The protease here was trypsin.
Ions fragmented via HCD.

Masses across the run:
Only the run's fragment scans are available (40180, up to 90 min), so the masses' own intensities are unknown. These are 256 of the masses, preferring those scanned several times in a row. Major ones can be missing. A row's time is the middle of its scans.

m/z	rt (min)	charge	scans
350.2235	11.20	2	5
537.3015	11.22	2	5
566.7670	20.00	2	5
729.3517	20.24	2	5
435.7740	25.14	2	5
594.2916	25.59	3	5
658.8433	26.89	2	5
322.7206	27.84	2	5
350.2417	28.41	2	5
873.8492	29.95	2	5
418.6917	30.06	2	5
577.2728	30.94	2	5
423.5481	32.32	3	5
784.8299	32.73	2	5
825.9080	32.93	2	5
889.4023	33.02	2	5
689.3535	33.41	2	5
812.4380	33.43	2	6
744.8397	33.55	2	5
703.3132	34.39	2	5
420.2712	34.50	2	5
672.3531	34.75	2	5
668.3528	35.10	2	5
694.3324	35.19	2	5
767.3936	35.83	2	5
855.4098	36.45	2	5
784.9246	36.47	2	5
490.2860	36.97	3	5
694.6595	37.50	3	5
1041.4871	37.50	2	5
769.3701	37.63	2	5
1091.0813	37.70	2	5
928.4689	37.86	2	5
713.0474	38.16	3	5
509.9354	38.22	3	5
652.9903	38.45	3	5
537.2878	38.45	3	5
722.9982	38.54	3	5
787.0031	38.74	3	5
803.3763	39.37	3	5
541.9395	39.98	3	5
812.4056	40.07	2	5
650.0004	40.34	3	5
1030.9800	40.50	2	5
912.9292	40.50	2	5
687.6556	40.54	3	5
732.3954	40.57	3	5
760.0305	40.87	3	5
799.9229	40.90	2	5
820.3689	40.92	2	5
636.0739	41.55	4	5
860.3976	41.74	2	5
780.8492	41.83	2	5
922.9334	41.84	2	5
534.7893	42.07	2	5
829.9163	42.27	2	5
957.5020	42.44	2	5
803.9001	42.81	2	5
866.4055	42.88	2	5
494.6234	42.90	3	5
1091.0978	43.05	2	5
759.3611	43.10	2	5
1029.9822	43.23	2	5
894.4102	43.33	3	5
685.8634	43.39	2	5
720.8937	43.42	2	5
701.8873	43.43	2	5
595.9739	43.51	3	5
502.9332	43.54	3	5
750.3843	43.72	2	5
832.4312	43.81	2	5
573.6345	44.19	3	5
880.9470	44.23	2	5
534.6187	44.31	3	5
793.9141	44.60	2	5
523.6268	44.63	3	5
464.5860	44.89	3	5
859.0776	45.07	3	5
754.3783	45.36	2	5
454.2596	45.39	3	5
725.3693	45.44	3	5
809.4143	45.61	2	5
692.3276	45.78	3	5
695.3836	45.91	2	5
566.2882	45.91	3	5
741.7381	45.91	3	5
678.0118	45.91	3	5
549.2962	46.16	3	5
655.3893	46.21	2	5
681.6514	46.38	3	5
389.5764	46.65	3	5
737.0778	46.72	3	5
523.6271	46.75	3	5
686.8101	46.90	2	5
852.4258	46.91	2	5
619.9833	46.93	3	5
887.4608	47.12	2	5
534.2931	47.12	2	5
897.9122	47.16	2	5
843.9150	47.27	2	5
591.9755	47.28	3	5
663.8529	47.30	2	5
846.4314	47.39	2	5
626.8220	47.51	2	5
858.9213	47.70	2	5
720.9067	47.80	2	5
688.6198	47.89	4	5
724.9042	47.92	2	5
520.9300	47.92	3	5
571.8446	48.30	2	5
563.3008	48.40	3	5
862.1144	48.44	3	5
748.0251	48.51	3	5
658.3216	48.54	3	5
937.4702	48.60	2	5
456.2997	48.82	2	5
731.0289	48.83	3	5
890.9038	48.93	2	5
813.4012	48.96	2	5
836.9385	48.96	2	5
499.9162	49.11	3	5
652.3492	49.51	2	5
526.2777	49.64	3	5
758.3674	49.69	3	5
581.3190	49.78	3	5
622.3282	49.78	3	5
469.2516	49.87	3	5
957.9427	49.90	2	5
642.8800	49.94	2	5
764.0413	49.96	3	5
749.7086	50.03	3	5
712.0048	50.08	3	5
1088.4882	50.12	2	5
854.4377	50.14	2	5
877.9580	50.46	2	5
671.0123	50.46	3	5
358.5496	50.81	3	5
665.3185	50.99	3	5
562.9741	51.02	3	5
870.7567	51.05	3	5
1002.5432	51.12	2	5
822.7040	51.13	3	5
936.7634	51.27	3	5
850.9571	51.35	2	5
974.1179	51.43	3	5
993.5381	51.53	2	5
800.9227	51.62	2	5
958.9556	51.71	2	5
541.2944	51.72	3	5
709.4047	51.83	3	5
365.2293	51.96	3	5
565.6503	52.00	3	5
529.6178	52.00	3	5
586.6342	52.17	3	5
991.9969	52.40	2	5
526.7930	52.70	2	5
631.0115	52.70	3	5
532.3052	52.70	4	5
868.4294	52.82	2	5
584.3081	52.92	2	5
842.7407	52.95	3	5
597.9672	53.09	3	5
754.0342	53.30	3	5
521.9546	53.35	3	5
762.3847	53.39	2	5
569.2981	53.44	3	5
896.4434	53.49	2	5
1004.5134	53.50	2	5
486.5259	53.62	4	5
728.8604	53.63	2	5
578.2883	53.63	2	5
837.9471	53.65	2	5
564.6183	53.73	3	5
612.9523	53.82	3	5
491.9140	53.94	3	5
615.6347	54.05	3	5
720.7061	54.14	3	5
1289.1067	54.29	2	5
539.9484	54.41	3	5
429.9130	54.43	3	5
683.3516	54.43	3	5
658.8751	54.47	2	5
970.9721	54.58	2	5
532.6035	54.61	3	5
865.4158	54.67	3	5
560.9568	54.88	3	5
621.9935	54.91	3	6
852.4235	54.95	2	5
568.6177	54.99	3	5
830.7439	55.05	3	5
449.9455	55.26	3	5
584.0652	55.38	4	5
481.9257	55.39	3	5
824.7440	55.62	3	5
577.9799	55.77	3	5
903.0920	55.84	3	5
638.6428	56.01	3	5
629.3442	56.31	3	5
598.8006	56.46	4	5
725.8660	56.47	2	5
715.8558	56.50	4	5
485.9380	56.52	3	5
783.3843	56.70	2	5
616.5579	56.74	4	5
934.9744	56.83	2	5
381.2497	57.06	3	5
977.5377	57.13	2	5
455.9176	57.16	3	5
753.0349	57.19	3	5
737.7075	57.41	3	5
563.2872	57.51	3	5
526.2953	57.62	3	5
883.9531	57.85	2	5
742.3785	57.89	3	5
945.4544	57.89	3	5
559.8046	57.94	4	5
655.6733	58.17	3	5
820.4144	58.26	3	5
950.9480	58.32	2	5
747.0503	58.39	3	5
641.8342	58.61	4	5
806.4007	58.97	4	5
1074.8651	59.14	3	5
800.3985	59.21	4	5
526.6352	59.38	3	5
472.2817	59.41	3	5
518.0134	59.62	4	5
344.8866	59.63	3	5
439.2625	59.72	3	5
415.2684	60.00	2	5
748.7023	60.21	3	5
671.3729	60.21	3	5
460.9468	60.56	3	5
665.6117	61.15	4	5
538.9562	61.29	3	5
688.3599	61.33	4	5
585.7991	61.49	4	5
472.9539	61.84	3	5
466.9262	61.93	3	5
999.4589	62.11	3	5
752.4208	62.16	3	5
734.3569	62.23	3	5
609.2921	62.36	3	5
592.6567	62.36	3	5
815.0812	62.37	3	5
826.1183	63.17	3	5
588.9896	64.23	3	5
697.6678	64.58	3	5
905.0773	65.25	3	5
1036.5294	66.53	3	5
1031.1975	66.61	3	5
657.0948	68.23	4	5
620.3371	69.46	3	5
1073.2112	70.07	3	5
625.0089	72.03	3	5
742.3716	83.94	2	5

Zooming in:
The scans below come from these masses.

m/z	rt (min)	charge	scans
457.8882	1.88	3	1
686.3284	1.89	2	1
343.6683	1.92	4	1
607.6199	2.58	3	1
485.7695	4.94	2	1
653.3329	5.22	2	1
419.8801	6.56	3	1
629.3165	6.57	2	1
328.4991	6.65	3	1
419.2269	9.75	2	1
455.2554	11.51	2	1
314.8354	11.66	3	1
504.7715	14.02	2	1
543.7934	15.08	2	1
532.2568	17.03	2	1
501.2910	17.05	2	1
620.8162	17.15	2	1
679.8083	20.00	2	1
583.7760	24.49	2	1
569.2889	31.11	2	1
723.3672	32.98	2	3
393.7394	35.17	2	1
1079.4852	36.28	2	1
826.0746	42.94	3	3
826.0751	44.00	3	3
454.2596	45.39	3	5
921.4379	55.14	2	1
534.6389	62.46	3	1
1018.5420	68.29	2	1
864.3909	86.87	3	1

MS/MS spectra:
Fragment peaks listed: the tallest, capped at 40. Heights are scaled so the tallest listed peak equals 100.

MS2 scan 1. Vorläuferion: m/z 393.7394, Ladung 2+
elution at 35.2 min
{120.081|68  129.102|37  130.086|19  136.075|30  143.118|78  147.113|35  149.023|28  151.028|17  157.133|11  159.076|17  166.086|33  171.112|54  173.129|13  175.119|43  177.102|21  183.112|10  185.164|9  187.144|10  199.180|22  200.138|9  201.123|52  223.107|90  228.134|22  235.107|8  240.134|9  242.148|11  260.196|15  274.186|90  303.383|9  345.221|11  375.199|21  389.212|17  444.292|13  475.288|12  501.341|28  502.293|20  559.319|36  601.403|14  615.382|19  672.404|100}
Top candidate: none found

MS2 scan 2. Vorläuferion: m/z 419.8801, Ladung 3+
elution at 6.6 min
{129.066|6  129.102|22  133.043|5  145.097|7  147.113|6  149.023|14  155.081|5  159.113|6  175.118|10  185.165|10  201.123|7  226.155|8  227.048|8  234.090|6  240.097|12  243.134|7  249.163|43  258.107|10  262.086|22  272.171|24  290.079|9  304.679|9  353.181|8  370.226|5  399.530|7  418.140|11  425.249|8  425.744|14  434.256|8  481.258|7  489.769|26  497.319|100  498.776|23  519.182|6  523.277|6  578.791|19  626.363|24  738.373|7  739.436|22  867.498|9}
Top candidate: TC(cam)EQLEPKPR (confidence 99%)
Marked peaks:
- imm. C(cam), 133.04
- y1, 175.12
- internal PK, 226.16
- a2, 234.09
- internal EQ-H2O, 240.10
- internal LE, 243.13
- y4²⁺, 249.16
- internal EQ, 258.11
- b2, 262.09
- y2, 272.17
- internal C(cam)E, 290.08
- y5-H2O²⁺, 304.68
- y6²⁺, 370.23
- internal C(cam)EQ, 418.14
- y7-H2O²⁺, 425.25
- y7-NH3²⁺, 425.74
- y7²⁺, 434.26
- y8-H2O²⁺, 489.77
- y4, 497.32
- y8²⁺, 498.78
- b4, 519.18
- y9²⁺, 578.79
- y5, 626.36
- y6, 739.44
- y7, 867.50

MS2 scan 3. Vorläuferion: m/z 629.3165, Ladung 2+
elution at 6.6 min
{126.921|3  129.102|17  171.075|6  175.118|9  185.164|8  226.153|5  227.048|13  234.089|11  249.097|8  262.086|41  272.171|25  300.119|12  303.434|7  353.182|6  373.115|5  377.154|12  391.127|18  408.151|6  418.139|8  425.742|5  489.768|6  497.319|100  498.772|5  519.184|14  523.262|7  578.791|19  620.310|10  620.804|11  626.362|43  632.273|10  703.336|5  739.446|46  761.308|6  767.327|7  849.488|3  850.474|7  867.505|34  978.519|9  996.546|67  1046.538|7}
Same neutral mass as scan 2, in a different charge state and at about the same time. The peaks in common include scan 2's y1, y2, y4, y5, y6, y7, y8²⁺ and y9²⁺.
Top candidate: TC(cam)EQLEPKPR (confidence 99%)
Marked peaks:
- y1, 175.12
- internal PK, 226.15
- a2, 234.09
- b2, 262.09
- y2, 272.17
- b3-H2O, 373.12
- b3, 391.13
- internal C(cam)EQ, 418.14
- y7-NH3²⁺, 425.74
- y8-H2O²⁺, 489.77
- y4, 497.32
- y8²⁺, 498.77
- b4, 519.18
- y9²⁺, 578.79
- prec-H2O²⁺, 620.31
- prec-NH3²⁺, 620.80
- y5, 626.36
- b5, 632.27
- y6, 739.45
- b6, 761.31
- y7-H2O, 849.49
- y7-NH3, 850.47
- y7, 867.51
- y8, 996.55

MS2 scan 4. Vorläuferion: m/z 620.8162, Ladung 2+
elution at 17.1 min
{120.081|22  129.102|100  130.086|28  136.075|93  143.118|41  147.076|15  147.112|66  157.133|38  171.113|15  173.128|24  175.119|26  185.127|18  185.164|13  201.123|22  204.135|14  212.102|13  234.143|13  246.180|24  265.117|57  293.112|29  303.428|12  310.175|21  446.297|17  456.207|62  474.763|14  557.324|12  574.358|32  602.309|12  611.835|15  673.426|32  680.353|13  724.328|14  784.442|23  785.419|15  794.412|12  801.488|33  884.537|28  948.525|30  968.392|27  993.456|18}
Top candidate: YEM(ox)QVQTVVK (confidence 99%)
Marked peaks:
- y1-H2O, 129.10
- y1-NH3, 130.09
- imm. Y, 136.08
- y1, 147.11
- internal TV-CO, 173.13
- internal TV, 201.12
- y2, 246.18
- a2, 265.12
- b2, 293.11
- y4, 446.30
- y8²⁺, 474.76
- y5-NH3, 557.32
- y5, 574.36
- y6, 673.43
- y7-NH3, 784.44
- y7, 801.49
- y8, 948.53

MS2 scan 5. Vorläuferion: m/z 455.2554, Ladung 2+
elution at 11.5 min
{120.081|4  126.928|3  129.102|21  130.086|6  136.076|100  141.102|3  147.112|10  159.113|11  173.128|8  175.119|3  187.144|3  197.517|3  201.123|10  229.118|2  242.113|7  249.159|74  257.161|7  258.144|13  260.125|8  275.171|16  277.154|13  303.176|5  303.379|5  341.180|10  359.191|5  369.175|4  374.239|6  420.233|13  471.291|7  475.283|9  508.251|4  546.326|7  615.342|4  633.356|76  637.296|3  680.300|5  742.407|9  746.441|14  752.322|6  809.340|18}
Top candidate: YLSATVQK (confidence 99%)
Marked peaks:
- y1-H2O, 129.10
- y1-NH3, 130.09
- imm. Y, 136.08
- y1, 147.11
- internal LS-CO, 173.13
- internal LS, 201.12
- internal SAT-H2O, 242.11
- a2, 249.16
- y2-H2O, 257.16
- y2-NH3, 258.14
- internal SAT, 260.13
- y2, 275.17
- b2, 277.15
- internal SATV, 359.19
- y3, 374.24
- y4, 475.28
- y5, 546.33
- y6-H2O, 615.34
- y6, 633.36
- y7, 746.44

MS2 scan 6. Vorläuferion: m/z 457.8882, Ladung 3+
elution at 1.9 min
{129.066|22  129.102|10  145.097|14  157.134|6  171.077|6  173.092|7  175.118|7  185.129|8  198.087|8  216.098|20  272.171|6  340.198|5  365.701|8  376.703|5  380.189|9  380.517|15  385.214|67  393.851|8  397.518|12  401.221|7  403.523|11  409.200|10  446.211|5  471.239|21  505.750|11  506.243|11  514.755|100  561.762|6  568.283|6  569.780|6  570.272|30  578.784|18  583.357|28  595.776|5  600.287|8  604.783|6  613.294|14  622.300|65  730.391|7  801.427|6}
Top candidate: GASQSGDHFGRPR (confidence 99%)
Marked peaks:
- b2, 129.07
- y1, 175.12
- b3-H2O, 198.09
- b3, 216.10
- y2, 272.17
- y6-NH3²⁺, 376.70
- y6²⁺, 385.21
- y8²⁺, 471.24
- y9-H2O²⁺, 505.75
- y9-NH3²⁺, 506.24
- y9²⁺, 514.76
- y10-H2O²⁺, 569.78
- y10-NH3²⁺, 570.27
- y10²⁺, 578.78
- y11-H2O²⁺, 613.29
- y11²⁺, 622.30

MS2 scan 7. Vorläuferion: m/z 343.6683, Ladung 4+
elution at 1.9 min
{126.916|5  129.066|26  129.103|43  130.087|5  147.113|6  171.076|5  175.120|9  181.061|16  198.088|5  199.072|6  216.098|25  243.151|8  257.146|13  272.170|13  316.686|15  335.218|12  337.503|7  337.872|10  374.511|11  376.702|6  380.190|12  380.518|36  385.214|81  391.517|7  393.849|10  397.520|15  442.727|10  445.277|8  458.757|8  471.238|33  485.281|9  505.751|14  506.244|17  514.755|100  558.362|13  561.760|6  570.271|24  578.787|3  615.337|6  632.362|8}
The same neutral mass as scan 6, at another charge and at about the same time. The peaks in common include that scan's b2, b3, y1, y2, y6²⁺, y8²⁺, y9²⁺ and y10²⁺.
Top candidate: GASQSGDHFGRPR (confidence 99%)
Marked peaks:
- b2, 129.07
- y1, 175.12
- b3-H2O, 198.09
- b3, 216.10
- y4²⁺, 243.15
- y6³⁺, 257.15
- y2, 272.17
- y5²⁺, 316.69
- y6-NH3²⁺, 376.70
- y6²⁺, 385.21
- y7²⁺, 442.73
- y8²⁺, 471.24
- y9-H2O²⁺, 505.75
- y9-NH3²⁺, 506.24
- y9²⁺, 514.76
- y10-NH3²⁺, 570.27
- y10²⁺, 578.79
- y5-NH3, 615.34
- y5, 632.36

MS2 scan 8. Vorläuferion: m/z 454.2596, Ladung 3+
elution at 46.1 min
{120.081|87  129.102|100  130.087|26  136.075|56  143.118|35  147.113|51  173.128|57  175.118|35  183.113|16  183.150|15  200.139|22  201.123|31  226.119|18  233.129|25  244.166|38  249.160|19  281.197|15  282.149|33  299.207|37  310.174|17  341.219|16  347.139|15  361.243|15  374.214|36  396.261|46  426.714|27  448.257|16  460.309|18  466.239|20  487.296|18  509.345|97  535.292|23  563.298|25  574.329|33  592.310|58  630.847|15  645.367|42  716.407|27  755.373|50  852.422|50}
Top candidate: KAVPLPYGPQYK (confidence 99%)
Marked peaks:
- y1-H2O, 129.10
- y1-NH3, 130.09
- imm. Y, 136.08
- y1, 147.11
- b2-NH3, 183.11
- b2, 200.14
- internal PQ, 226.12
- b3-H2O, 281.20
- b3, 299.21
- y2, 310.17
- b4, 396.26
- y7²⁺, 426.71
- prec-H2O³⁺, 448.26
- b5, 509.35
- y4, 535.29
- y5, 592.31
- y6, 755.37
- y7, 852.42
Apparently also in the isolation window: SIAM(ox)QVAASLAQR (3+), giving y1 175.12, b2 201.12, y3 374.21, y4 487.30, y5 574.33, y6 645.37, y7 716.41

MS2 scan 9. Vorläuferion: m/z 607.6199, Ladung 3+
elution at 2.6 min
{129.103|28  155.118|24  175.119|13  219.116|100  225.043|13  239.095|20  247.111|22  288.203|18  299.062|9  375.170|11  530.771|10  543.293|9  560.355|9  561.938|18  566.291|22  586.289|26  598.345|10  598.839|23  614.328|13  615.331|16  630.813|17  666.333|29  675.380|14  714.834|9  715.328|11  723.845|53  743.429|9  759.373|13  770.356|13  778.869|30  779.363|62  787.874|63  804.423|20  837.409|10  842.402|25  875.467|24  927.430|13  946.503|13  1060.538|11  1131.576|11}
Top candidate: M(ox)VQDAEANAAEDEKRK (confidence 99%)
Marked peaks:
- y1-H2O, 129.10
- a2, 219.12
- b2, 247.11
- b3, 375.17
- y9²⁺, 530.77
- y4, 560.36
- y10²⁺, 566.29
- prec-CH4SO³⁺, 586.29
- y11²⁺, 630.81
- y12²⁺, 666.33
- y5, 675.38
- y13-H2O²⁺, 714.83
- y13-NH3²⁺, 715.33
- y13²⁺, 723.85
- y14-H2O²⁺, 778.87
- y14-NH3²⁺, 779.36
- y14²⁺, 787.87
- y6, 804.42
- y15²⁺, 837.41
- y7, 875.47
- y8, 946.50
- y9, 1060.54
- y10, 1131.58

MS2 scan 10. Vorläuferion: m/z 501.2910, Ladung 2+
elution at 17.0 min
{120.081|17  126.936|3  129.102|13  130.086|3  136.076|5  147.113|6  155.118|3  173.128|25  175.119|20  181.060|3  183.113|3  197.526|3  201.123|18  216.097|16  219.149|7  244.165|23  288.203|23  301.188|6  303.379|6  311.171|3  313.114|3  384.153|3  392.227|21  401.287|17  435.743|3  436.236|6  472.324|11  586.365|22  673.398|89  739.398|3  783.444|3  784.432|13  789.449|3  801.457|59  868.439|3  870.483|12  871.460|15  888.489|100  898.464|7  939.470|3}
Top candidate: ISQSNAILR (confidence 99%)
Marked peaks:
- a2, 173.13
- y1, 175.12
- b2-H2O, 183.11
- b2, 201.12
- internal SQ, 216.10
- y2, 288.20
- a3, 301.19
- b3-H2O, 311.17
- y7-H2O²⁺, 392.23
- y3, 401.29
- y8-H2O²⁺, 435.74
- y8-NH3²⁺, 436.24
- y4, 472.32
- y5, 586.37
- y6, 673.40
- y7-H2O, 783.44
- y7-NH3, 784.43
- y7, 801.46
- y8-H2O, 870.48
- y8-NH3, 871.46
- y8, 888.49

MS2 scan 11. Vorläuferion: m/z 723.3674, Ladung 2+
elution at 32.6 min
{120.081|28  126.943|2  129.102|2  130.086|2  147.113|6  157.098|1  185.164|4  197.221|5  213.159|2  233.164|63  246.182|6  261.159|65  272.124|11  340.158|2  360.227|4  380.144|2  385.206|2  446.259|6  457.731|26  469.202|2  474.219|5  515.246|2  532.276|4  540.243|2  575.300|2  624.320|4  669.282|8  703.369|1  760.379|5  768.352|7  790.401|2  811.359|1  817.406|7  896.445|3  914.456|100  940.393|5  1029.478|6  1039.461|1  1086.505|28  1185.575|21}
Top candidate: FLVGDPGGQEAEVK (confidence 99%)
Marked peaks:
- imm. F, 120.08
- y1-H2O, 129.10
- y1-NH3, 130.09
- y1, 147.11
- internal VG, 157.10
- internal LV-CO, 185.16
- internal LV, 213.16
- a2, 233.16
- y2, 246.18
- b2, 261.16
- internal VGD, 272.12
- b3, 360.23
- internal LVGD, 385.21
- y4, 446.26
- y9²⁺, 457.73
- internal PGGQE, 469.20
- y10²⁺, 515.25
- b5, 532.28
- internal PGGQEA, 540.24
- y5, 575.30
- y6, 703.37
- y7, 760.38
- y8, 817.41
- y9-H2O, 896.45
- y9, 914.46
- y10, 1029.48
- y11, 1086.51
- y12, 1185.58

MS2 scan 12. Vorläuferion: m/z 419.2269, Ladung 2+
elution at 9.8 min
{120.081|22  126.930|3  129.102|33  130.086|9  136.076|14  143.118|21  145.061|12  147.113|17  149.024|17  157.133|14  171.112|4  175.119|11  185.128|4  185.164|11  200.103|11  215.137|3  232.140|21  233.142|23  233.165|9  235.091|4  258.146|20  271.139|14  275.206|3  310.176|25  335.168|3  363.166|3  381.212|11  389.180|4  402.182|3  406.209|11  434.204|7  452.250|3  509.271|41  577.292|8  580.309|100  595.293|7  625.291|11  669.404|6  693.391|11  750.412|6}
Top candidate: SGIAGAAYK (confidence 99%)
Marked peaks:
- y1-H2O, 129.10
- y1-NH3, 130.09
- imm. Y, 136.08
- internal GI-CO, 143.12
- b2, 145.06
- y1, 147.11
- internal IA-CO, 157.13
- internal GI, 171.11
- internal IA, 185.13
- internal AGA, 200.10
- b3, 258.15
- internal AGAA, 271.14
- y2, 310.18
- internal GAAY, 363.17
- y3, 381.21
- y4, 452.25
- y5, 509.27
- y6, 580.31
- y7, 693.39
- y8, 750.41

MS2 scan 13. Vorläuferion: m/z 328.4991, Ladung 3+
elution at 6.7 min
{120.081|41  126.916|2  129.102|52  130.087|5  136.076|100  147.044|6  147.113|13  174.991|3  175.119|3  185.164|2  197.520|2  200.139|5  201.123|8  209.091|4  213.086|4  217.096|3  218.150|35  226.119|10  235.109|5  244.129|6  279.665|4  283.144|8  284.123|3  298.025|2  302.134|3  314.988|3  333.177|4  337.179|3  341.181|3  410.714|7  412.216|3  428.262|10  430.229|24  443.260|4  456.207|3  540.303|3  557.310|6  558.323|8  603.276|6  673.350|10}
Top candidate: YFDKPDAK (confidence 99%)
Marked peaks:
- imm. F, 120.08
- y1-H2O, 129.10
- y1-NH3, 130.09
- imm. Y, 136.08
- y1, 147.11
- y2-H2O, 200.14
- y2-NH3, 201.12
- internal PD, 213.09
- y2, 218.15
- internal DK, 244.13
- y5²⁺, 279.67
- a2, 283.14
- internal PDA, 284.12
- y3, 333.18
- y6²⁺, 337.18
- internal DKP, 341.18
- y7²⁺, 410.71
- y4-H2O, 412.22
- y4, 430.23
- internal DKPD, 456.21
- y5, 558.32
- y6, 673.35

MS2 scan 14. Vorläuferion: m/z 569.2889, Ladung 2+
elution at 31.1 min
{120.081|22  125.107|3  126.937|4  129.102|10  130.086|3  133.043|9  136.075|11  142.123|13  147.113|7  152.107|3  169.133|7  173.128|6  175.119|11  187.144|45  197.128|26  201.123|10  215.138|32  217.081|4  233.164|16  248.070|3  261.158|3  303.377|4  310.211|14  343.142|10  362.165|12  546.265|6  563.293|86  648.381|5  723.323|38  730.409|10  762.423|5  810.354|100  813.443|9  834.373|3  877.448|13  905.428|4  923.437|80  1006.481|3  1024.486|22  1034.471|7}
Top candidate: LTLSC(cam)PSGFR (confidence 99%)
Marked peaks:
- imm. F, 120.08
- imm. C(cam), 133.04
- internal LS-CO, 173.13
- y1, 175.12
- a2, 187.14
- b2-H2O, 197.13
- internal LS, 201.12
- b2, 215.14
- internal SC(cam), 248.07
- b3-H2O, 310.21
- y6²⁺, 362.17
- y5-NH3, 546.27
- y5, 563.29
- y6, 723.32
- y7, 810.35
- y8-H2O, 905.43
- y8, 923.44
- y9-H2O, 1006.48
- y9, 1024.49

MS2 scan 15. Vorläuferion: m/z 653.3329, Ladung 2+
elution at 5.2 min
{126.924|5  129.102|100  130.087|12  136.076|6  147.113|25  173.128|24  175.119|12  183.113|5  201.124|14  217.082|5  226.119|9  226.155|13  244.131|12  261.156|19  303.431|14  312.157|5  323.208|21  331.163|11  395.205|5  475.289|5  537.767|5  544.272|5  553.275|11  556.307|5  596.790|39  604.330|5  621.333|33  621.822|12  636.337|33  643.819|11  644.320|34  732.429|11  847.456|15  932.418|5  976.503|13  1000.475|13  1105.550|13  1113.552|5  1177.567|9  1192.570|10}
Top candidate: LSEEDKETINK (confidence 99%)
Marked peaks:
- y1-H2O, 129.10
- y1-NH3, 130.09
- y1, 147.11
- a2, 173.13
- b2-H2O, 183.11
- b2, 201.12
- internal SE, 217.08
- y2-NH3, 244.13
- y2, 261.16
- b3-H2O, 312.16
- y4, 475.29
- y9-H2O²⁺, 544.27
- y9²⁺, 553.28
- y10²⁺, 596.79
- y5, 604.33
- prec-H2O²⁺, 644.32
- y6, 732.43
- y7, 847.46
- b8, 932.42
- y8, 976.50
- y9, 1105.55
- y10, 1192.57

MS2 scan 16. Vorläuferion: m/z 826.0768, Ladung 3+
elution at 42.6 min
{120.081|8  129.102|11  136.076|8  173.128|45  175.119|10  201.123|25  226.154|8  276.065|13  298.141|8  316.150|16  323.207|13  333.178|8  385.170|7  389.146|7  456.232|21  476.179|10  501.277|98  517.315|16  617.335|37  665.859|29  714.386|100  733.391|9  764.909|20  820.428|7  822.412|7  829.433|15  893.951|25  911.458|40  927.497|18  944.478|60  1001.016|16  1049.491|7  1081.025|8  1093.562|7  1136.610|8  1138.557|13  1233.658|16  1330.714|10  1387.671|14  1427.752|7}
Top candidate: SLDC(cam)LTEETPPPPKPPTDPTQR (confidence 99%)
Marked peaks:
- a2, 173.13
- y1, 175.12
- b2, 201.12
- internal PK, 226.15
- internal DC(cam), 276.07
- b3-H2O, 298.14
- b3, 316.15
- internal PPK, 323.21
- internal LDC(cam), 389.15
- y8²⁺, 456.23
- b4, 476.18
- y4, 501.28
- internal PPPPK, 517.32
- y11²⁺, 617.34
- y12²⁺, 665.86
- y13²⁺, 714.39
- y14²⁺, 764.91
- y15-H2O²⁺, 820.43
- y15²⁺, 829.43
- y16²⁺, 893.95
- y8, 911.46
- y17²⁺, 944.48
- y18²⁺, 1001.02
- y19²⁺, 1081.03
- y10, 1136.61
- y20²⁺, 1138.56
- y11, 1233.66
- y12, 1330.71
- y13, 1427.75

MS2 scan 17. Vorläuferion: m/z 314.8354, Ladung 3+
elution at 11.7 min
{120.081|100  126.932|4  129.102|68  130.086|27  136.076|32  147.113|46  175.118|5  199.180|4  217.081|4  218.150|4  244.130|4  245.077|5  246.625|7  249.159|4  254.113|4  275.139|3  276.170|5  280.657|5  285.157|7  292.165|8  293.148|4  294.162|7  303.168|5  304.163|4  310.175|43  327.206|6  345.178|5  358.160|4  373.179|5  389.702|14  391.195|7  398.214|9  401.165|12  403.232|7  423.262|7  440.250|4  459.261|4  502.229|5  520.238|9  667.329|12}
Top candidate: FKDELYK (confidence 99%)
Marked peaks:
- imm. F, 120.08
- y1-H2O, 129.10
- y1-NH3, 130.09
- imm. Y, 136.08
- y1, 147.11
- internal DE-CO, 217.08
- internal KD, 244.13
- internal DE, 245.08
- b2, 276.17
- y2-H2O, 292.17
- y2-NH3, 293.15
- y2, 310.18
- internal DEL, 358.16
- y6-NH3²⁺, 389.70
- b3, 391.20
- y6²⁺, 398.21
- y3, 423.26
- b4-H2O, 502.23
- b4, 520.24
- y5, 667.33

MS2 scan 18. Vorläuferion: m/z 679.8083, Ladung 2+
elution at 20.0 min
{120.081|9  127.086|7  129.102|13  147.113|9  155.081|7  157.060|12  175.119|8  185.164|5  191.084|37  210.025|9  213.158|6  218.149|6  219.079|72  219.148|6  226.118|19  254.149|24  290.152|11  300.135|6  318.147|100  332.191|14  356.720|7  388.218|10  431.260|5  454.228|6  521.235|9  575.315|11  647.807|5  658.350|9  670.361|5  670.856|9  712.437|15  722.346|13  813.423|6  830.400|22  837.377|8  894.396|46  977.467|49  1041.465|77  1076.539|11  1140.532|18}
Top candidate: M(ox)AVFGDM(ox)GSVNAK (confidence 99%)
Marked peaks:
- imm. F, 120.08
- y1-H2O, 129.10
- y1, 147.11
- b2-CH4SO, 155.08
- a2, 191.08
- y2, 218.15
- b2, 219.08
- b3-CH4SO, 254.15
- a3, 290.15
- b3-H2O, 300.14
- b3, 318.15
- y3, 332.19
- y4, 431.26
- y10²⁺, 521.24
- y6, 575.32
- prec-CH4SO²⁺, 647.81
- y7-CH4SO, 658.35
- y7, 722.35
- y9-CH4SO, 830.40
- y8, 837.38
- y9, 894.40
- y10-CH4SO, 977.47
- y10, 1041.47
- y11-CH4SO, 1076.54
- y11, 1140.53

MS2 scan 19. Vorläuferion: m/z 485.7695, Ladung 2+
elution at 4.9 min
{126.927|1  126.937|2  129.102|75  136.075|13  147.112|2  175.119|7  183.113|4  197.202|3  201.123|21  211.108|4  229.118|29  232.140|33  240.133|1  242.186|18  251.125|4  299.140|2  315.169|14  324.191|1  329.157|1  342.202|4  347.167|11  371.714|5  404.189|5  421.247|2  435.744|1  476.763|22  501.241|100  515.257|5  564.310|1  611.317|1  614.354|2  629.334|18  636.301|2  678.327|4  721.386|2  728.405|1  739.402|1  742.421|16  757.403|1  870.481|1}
Top candidate: EVIKPGN(deam)GR (confidence 99%)
Marked peaks:
- y1, 175.12
- a2, 201.12
- b2-H2O, 211.11
- b2, 229.12
- y2, 232.14
- internal IK, 242.19
- y5²⁺, 251.13
- y6²⁺, 315.17
- b3-H2O, 324.19
- y3-H2O, 329.16
- b3, 342.20
- y3, 347.17
- y7²⁺, 371.71
- y4, 404.19
- y8²⁺, 421.25
- prec-H2O²⁺, 476.76
- y5, 501.24
- y6, 629.33
- b7-H2O, 721.39
- b7, 739.40
- y7, 742.42

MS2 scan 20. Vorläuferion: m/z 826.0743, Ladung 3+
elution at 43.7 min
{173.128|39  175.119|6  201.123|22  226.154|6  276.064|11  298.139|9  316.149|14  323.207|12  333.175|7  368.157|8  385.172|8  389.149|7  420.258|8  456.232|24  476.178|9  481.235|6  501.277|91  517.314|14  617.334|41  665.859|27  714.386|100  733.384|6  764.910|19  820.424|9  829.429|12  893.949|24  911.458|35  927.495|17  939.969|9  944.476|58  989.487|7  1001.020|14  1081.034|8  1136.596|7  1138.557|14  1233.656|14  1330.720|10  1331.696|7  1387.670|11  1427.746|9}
Same precursor as scan 16. Shared peaks include that scan's y13²⁺, y14²⁺, y15²⁺, y16²⁺, y17²⁺, y18²⁺, y19²⁺ and y20²⁺.
Top candidate: SLDC(cam)LTEETPPPPKPPTDPTQR (confidence 99%)
Marked peaks:
- a2, 173.13
- y1, 175.12
- b2, 201.12
- internal PK, 226.15
- internal DC(cam), 276.06
- b3-H2O, 298.14
- b3, 316.15
- internal PPK, 323.21
- internal LDC(cam), 389.15
- internal PPPK, 420.26
- y8²⁺, 456.23
- b4, 476.18
- y4, 501.28
- internal PPPPK, 517.31
- y11²⁺, 617.33
- y12²⁺, 665.86
- y13²⁺, 714.39
- y14²⁺, 764.91
- y15-H2O²⁺, 820.42
- y15²⁺, 829.43
- y16²⁺, 893.95
- y8, 911.46
- y17²⁺, 944.48
- y18²⁺, 1001.02
- y19²⁺, 1081.03
- y10, 1136.60
- y20²⁺, 1138.56
- y11, 1233.66
- y12, 1330.72

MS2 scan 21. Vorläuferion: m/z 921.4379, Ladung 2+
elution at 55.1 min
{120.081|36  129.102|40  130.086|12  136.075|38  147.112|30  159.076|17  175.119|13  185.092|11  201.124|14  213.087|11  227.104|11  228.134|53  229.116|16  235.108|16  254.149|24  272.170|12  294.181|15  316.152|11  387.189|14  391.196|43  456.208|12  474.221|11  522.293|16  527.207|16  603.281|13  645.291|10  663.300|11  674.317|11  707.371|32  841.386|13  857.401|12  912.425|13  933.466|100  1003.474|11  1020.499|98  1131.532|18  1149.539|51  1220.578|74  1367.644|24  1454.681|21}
Top candidate: no confident match

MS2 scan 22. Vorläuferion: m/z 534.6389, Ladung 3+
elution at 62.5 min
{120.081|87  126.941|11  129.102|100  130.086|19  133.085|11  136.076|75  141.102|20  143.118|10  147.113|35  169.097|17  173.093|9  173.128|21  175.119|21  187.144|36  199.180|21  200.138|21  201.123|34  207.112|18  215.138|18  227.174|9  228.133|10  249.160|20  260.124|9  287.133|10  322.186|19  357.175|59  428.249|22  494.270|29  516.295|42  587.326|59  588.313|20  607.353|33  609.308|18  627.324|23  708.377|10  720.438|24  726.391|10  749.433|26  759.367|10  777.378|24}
Top candidate: IKTPFLDSLAANGVR (confidence 60%)
Marked peaks:
- imm. F, 120.08
- y1, 175.12
- y5, 516.30
- y6, 587.33

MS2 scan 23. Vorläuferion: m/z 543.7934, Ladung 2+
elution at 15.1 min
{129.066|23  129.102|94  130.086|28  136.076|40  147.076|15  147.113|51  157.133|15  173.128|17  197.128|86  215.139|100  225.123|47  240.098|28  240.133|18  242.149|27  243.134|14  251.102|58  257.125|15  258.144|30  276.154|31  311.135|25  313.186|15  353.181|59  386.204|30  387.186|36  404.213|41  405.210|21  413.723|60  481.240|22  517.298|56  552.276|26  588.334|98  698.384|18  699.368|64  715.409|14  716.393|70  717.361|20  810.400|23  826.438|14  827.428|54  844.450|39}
Top candidate: ELQQALQEK (confidence 99%)
Marked peaks:
- y1-H2O, 129.10
- y1-NH3, 130.09
- y1, 147.11
- a2, 215.14
- b2-H2O, 225.12
- internal LQ, 242.15
- b2, 243.13
- internal QQ, 257.13
- y2-H2O, 258.14
- y2, 276.15
- internal QAL, 313.19
- b3-H2O, 353.18
- y3-H2O, 386.20
- y3-NH3, 387.19
- y3, 404.21
- y7-H2O²⁺, 413.72
- b4-H2O, 481.24
- y4, 517.30
- b5-H2O, 552.28
- y5, 588.33
- y6-H2O, 698.38
- y6-NH3, 699.37
- y6, 716.39
- y7-H2O, 826.44
- y7-NH3, 827.43
- y7, 844.45

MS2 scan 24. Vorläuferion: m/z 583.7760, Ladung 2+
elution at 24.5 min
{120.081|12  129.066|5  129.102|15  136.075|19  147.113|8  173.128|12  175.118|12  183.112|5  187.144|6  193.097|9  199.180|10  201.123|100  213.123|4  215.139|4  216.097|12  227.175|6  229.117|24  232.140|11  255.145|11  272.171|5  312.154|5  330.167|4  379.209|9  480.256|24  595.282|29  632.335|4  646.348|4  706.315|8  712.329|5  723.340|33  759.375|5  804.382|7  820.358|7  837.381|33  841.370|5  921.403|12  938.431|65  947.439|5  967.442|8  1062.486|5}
Top candidate: DITNQDTFGR (confidence 99%)
Marked peaks:
- imm. F, 120.08
- y1, 175.12
- internal IT-CO, 187.14
- a2, 201.12
- internal IT, 215.14
- internal TN, 216.10
- b2, 229.12
- y2, 232.14
- b3-H2O, 312.15
- b3, 330.17
- y3, 379.21
- y4, 480.26
- y5, 595.28
- y6-NH3, 706.32
- y6, 723.34
- y7-NH3, 820.36
- y7, 837.38
- y8-NH3, 921.40
- y8, 938.43

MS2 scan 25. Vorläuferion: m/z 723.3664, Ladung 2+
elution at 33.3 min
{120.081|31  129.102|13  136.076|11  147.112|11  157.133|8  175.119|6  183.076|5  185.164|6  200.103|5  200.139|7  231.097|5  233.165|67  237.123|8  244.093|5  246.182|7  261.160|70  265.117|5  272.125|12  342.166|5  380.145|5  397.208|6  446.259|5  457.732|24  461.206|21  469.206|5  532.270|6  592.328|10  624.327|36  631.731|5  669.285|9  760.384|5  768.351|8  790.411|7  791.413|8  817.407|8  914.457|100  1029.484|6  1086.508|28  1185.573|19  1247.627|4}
The same precursor as scan 11. Shared peaks include that scan's y4, y7, y8, y9, y9²⁺, y10, y11 and y12.
Top candidate: FLVGDPGGQEAEVK (confidence 99%)
Marked peaks:
- imm. F, 120.08
- y1-H2O, 129.10
- y1, 147.11
- a2, 233.17
- y2, 246.18
- b2, 261.16
- internal VGD, 272.13
- y4, 446.26
- y9²⁺, 457.73
- internal PGGQE, 469.21
- y7, 760.38
- y8, 817.41
- y9, 914.46
- y10, 1029.48
- y11, 1086.51
- y12, 1185.57

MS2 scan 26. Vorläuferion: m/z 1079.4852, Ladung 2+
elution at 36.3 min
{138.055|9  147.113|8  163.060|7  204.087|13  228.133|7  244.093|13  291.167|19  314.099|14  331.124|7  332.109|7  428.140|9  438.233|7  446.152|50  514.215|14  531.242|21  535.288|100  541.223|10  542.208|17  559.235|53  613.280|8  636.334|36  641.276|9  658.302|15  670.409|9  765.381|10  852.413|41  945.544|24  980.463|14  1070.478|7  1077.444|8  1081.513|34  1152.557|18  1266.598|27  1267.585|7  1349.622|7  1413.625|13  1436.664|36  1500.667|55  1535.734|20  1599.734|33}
Top candidate: DSENIVSM(ox)NATQSETPFGSK (confidence 99%)
Marked peaks:
- y1, 147.11
- internal NI, 228.13
- internal EN, 244.09
- y3, 291.17
- b3-H2O, 314.10
- internal SEN, 331.12
- b3, 332.11
- b4-H2O, 428.14
- y4, 438.23
- b4, 446.15
- a5, 531.24
- y5, 535.29
- b5-H2O, 541.22
- b5-NH3, 542.21
- b5, 559.24
- y6, 636.33
- b6-NH3, 641.28
- b6, 658.30
- y7, 765.38
- y8, 852.41
- y9, 980.46
- prec-H2O²⁺, 1070.48
- b10, 1077.44
- y10, 1081.51
- y11, 1152.56
- y12, 1266.60
- y13, 1413.63
- y14-CH4SO, 1436.66
- y14, 1500.67
- y15-CH4SO, 1535.73
- y15, 1599.73

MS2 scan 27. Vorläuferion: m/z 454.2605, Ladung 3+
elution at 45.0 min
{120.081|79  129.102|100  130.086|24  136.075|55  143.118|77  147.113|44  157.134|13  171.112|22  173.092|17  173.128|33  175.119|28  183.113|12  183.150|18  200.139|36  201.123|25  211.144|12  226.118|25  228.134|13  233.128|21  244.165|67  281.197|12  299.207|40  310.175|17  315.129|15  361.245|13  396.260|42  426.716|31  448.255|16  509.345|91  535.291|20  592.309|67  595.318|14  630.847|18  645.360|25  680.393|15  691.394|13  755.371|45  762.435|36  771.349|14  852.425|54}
Same precursor as scan 8. Shared peaks include that scan's b5, y1, y2, y4, y5, y6, y7 and y7²⁺.
Top candidate: KAVPLPYGPQYK (confidence 99%)
Marked peaks:
- y1-H2O, 129.10
- y1-NH3, 130.09
- imm. Y, 136.08
- internal AV-CO, 143.12
- y1, 147.11
- internal AV, 171.11
- b2-NH3, 183.11
- internal PL-CO, 183.15
- b2, 200.14
- internal PL, 211.14
- internal PQ, 226.12
- b3-H2O, 281.20
- b3, 299.21
- y2, 310.18
- b4, 396.26
- y7²⁺, 426.72
- prec-H2O³⁺, 448.26
- b5, 509.35
- y4, 535.29
- y5, 592.31
- y6, 755.37
- y7, 852.43

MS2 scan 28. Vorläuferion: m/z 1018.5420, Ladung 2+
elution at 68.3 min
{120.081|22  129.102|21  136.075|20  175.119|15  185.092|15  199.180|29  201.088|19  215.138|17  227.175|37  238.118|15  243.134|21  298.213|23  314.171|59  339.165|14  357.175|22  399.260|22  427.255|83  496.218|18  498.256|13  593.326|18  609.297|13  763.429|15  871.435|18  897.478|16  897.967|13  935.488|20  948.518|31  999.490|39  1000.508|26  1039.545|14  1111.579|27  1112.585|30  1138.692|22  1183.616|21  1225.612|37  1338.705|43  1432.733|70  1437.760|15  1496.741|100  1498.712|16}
Top candidate: IIAELPSEALGAYVISM(ox)SR (confidence 99%)
Marked peaks:
- imm. Y, 136.08
- y1, 175.12
- internal PS, 185.09
- a2, 199.18
- internal AE, 201.09
- internal EL-CO, 215.14
- b2, 227.18
- internal EL, 243.13
- b3, 298.21
- internal IAE, 314.17
- a4, 399.26
- b4, 427.26
- y4, 496.22
- internal PSEAL, 498.26
- y5, 609.30
- y7, 871.44
- y9-CH4SO, 935.49
- y9, 999.49
- y10, 1112.59
- y11, 1183.62
- y14-CH4SO, 1432.73
- y14, 1496.74

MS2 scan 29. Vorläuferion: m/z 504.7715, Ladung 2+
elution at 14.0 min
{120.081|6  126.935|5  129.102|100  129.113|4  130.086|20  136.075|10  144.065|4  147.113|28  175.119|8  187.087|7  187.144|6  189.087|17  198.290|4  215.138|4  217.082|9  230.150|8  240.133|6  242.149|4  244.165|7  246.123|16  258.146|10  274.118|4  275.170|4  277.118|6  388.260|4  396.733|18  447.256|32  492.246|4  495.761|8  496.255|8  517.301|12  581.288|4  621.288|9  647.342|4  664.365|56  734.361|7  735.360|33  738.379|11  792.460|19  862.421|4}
Top candidate: DTKFELQK (confidence 99%)
Marked peaks:
- imm. F, 120.08
- y1-H2O, 129.10
- y1-NH3, 130.09
- y1, 147.11
- a2, 189.09
- b2, 217.08
- internal TK, 230.15
- internal LQ, 242.15
- y2-NH3, 258.15
- y2, 275.17
- internal FE, 277.12
- y3, 388.26
- y6²⁺, 396.73
- y7²⁺, 447.26
- b4, 492.25
- prec-H2O²⁺, 495.76
- prec-NH3²⁺, 496.26
- y4, 517.30
- b5, 621.29
- y5-NH3, 647.34
- y5, 664.37
- b6, 734.36
- y6, 792.46
- b7, 862.42

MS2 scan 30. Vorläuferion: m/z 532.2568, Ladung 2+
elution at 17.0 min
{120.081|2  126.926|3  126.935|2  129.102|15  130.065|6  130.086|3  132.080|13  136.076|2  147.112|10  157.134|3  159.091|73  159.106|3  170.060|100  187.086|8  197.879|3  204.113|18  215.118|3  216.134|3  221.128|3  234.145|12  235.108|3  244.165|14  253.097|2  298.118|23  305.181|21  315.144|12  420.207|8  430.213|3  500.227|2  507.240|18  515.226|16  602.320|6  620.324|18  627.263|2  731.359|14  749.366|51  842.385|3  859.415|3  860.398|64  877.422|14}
Top candidate: WQELSDASK (confidence 99%)
Marked peaks:
- y1-H2O, 129.10
- y1-NH3, 130.09
- y1, 147.11
- imm. W, 159.09
- y2-H2O, 216.13
- y2, 234.15
- b2-NH3, 298.12
- y3, 305.18
- b2, 315.14
- y4, 420.21
- y8-H2O²⁺, 430.21
- y5, 507.24
- y6, 620.32
- y7-H2O, 731.36
- y7, 749.37
- y8-H2O, 859.42
- y8-NH3, 860.40
- y8, 877.42

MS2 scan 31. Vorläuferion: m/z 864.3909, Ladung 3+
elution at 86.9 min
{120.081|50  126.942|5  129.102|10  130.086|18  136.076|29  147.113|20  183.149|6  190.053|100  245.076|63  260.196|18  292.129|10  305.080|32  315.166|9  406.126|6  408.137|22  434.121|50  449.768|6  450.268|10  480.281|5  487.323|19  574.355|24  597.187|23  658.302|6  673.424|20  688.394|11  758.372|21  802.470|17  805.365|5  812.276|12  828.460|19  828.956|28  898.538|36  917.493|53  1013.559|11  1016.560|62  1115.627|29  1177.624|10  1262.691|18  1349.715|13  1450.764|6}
Top candidate: (ac)-M(ox)DEYQSAEETSFVVDEVSNIIK (confidence 90%)
Marked peaks:
- imm. F, 120.08
- y1-H2O, 129.10
- y1-NH3, 130.09
- imm. Y, 136.08
- y1, 147.11
- b1, 190.05
- internal DE, 245.08
- y2, 260.20
- internal YQ, 292.13
- b2, 305.08
- internal SNI, 315.17
- a3, 406.13
- internal DEY, 408.14
- b3, 434.12
- y4, 487.32
- y5, 574.36
- b4, 597.19
- y6, 673.42
- y7, 802.47
- b6, 812.28
- y8, 917.49
- y9, 1016.56
- y10, 1115.63
- y11, 1262.69
- y13, 1450.76

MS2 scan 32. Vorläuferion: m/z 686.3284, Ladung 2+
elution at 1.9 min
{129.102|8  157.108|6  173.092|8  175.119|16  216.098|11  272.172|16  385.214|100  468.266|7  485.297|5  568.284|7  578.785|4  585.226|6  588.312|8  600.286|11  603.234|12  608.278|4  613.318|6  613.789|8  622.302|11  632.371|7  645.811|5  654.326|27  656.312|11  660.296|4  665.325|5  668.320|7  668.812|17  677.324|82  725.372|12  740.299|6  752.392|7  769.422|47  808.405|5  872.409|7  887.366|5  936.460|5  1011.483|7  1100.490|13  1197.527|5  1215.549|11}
Same neutral mass as scan 6, at another charge and at about the same time. Shared peaks include that scan's b3, y1, y2, y6²⁺, y10²⁺ and y11²⁺.
Top candidate: GASQSGDHFGRPR (confidence 99%)
Marked peaks:
- y1-H2O, 157.11
- y1, 175.12
- b3, 216.10
- y2, 272.17
- y6²⁺, 385.21
- y4-NH3, 468.27
- y4, 485.30
- y10²⁺, 578.79
- b7-H2O, 585.23
- b7, 603.23
- y11-NH3²⁺, 613.79
- y11²⁺, 622.30
- y5, 632.37
- prec-H2O²⁺, 677.32
- b8, 740.30
- y6-NH3, 752.39
- y6, 769.42
- b9, 887.37
- y9-NH3, 1011.48
- b11, 1100.49

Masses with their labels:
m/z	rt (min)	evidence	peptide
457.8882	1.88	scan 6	GASQSGDHFGRPR
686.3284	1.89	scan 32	GASQSGDHFGRPR
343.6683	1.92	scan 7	GASQSGDHFGRPR
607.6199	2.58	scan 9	M(ox)VQDAEANAAEDEKRK
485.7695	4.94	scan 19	EVIKPGN(deam)GR
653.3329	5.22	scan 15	LSEEDKETINK
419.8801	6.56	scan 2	TC(cam)EQLEPKPR
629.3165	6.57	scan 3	TC(cam)EQLEPKPR
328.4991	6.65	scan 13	YFDKPDAK
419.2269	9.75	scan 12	SGIAGAAYK
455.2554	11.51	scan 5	YLSATVQK
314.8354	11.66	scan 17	FKDELYK
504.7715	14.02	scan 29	DTKFELQK
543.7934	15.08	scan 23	ELQQALQEK
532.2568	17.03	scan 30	WQELSDASK
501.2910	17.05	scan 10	ISQSNAILR
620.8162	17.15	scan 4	YEM(ox)QVQTVVK
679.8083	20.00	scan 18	M(ox)AVFGDM(ox)GSVNAK
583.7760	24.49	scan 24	DITNQDTFGR
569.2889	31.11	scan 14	LTLSC(cam)PSGFR
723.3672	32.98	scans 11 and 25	FLVGDPGGQEAEVK
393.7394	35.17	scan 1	unknown
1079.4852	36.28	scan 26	DSENIVSM(ox)NATQSETPFGSK
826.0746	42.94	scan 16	SLDC(cam)LTEETPPPPKPPTDPTQR
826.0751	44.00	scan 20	SLDC(cam)LTEETPPPPKPPTDPTQR
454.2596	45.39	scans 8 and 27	KAVPLPYGPQYK
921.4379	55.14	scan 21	unknown
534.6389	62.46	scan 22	IKTPFLDSLAANGVR (uncertain)
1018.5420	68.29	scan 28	IIAELPSEALGAYVISM(ox)SR
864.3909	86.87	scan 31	(ac)-M(ox)DEYQSAEETSFVVDEVSNIIK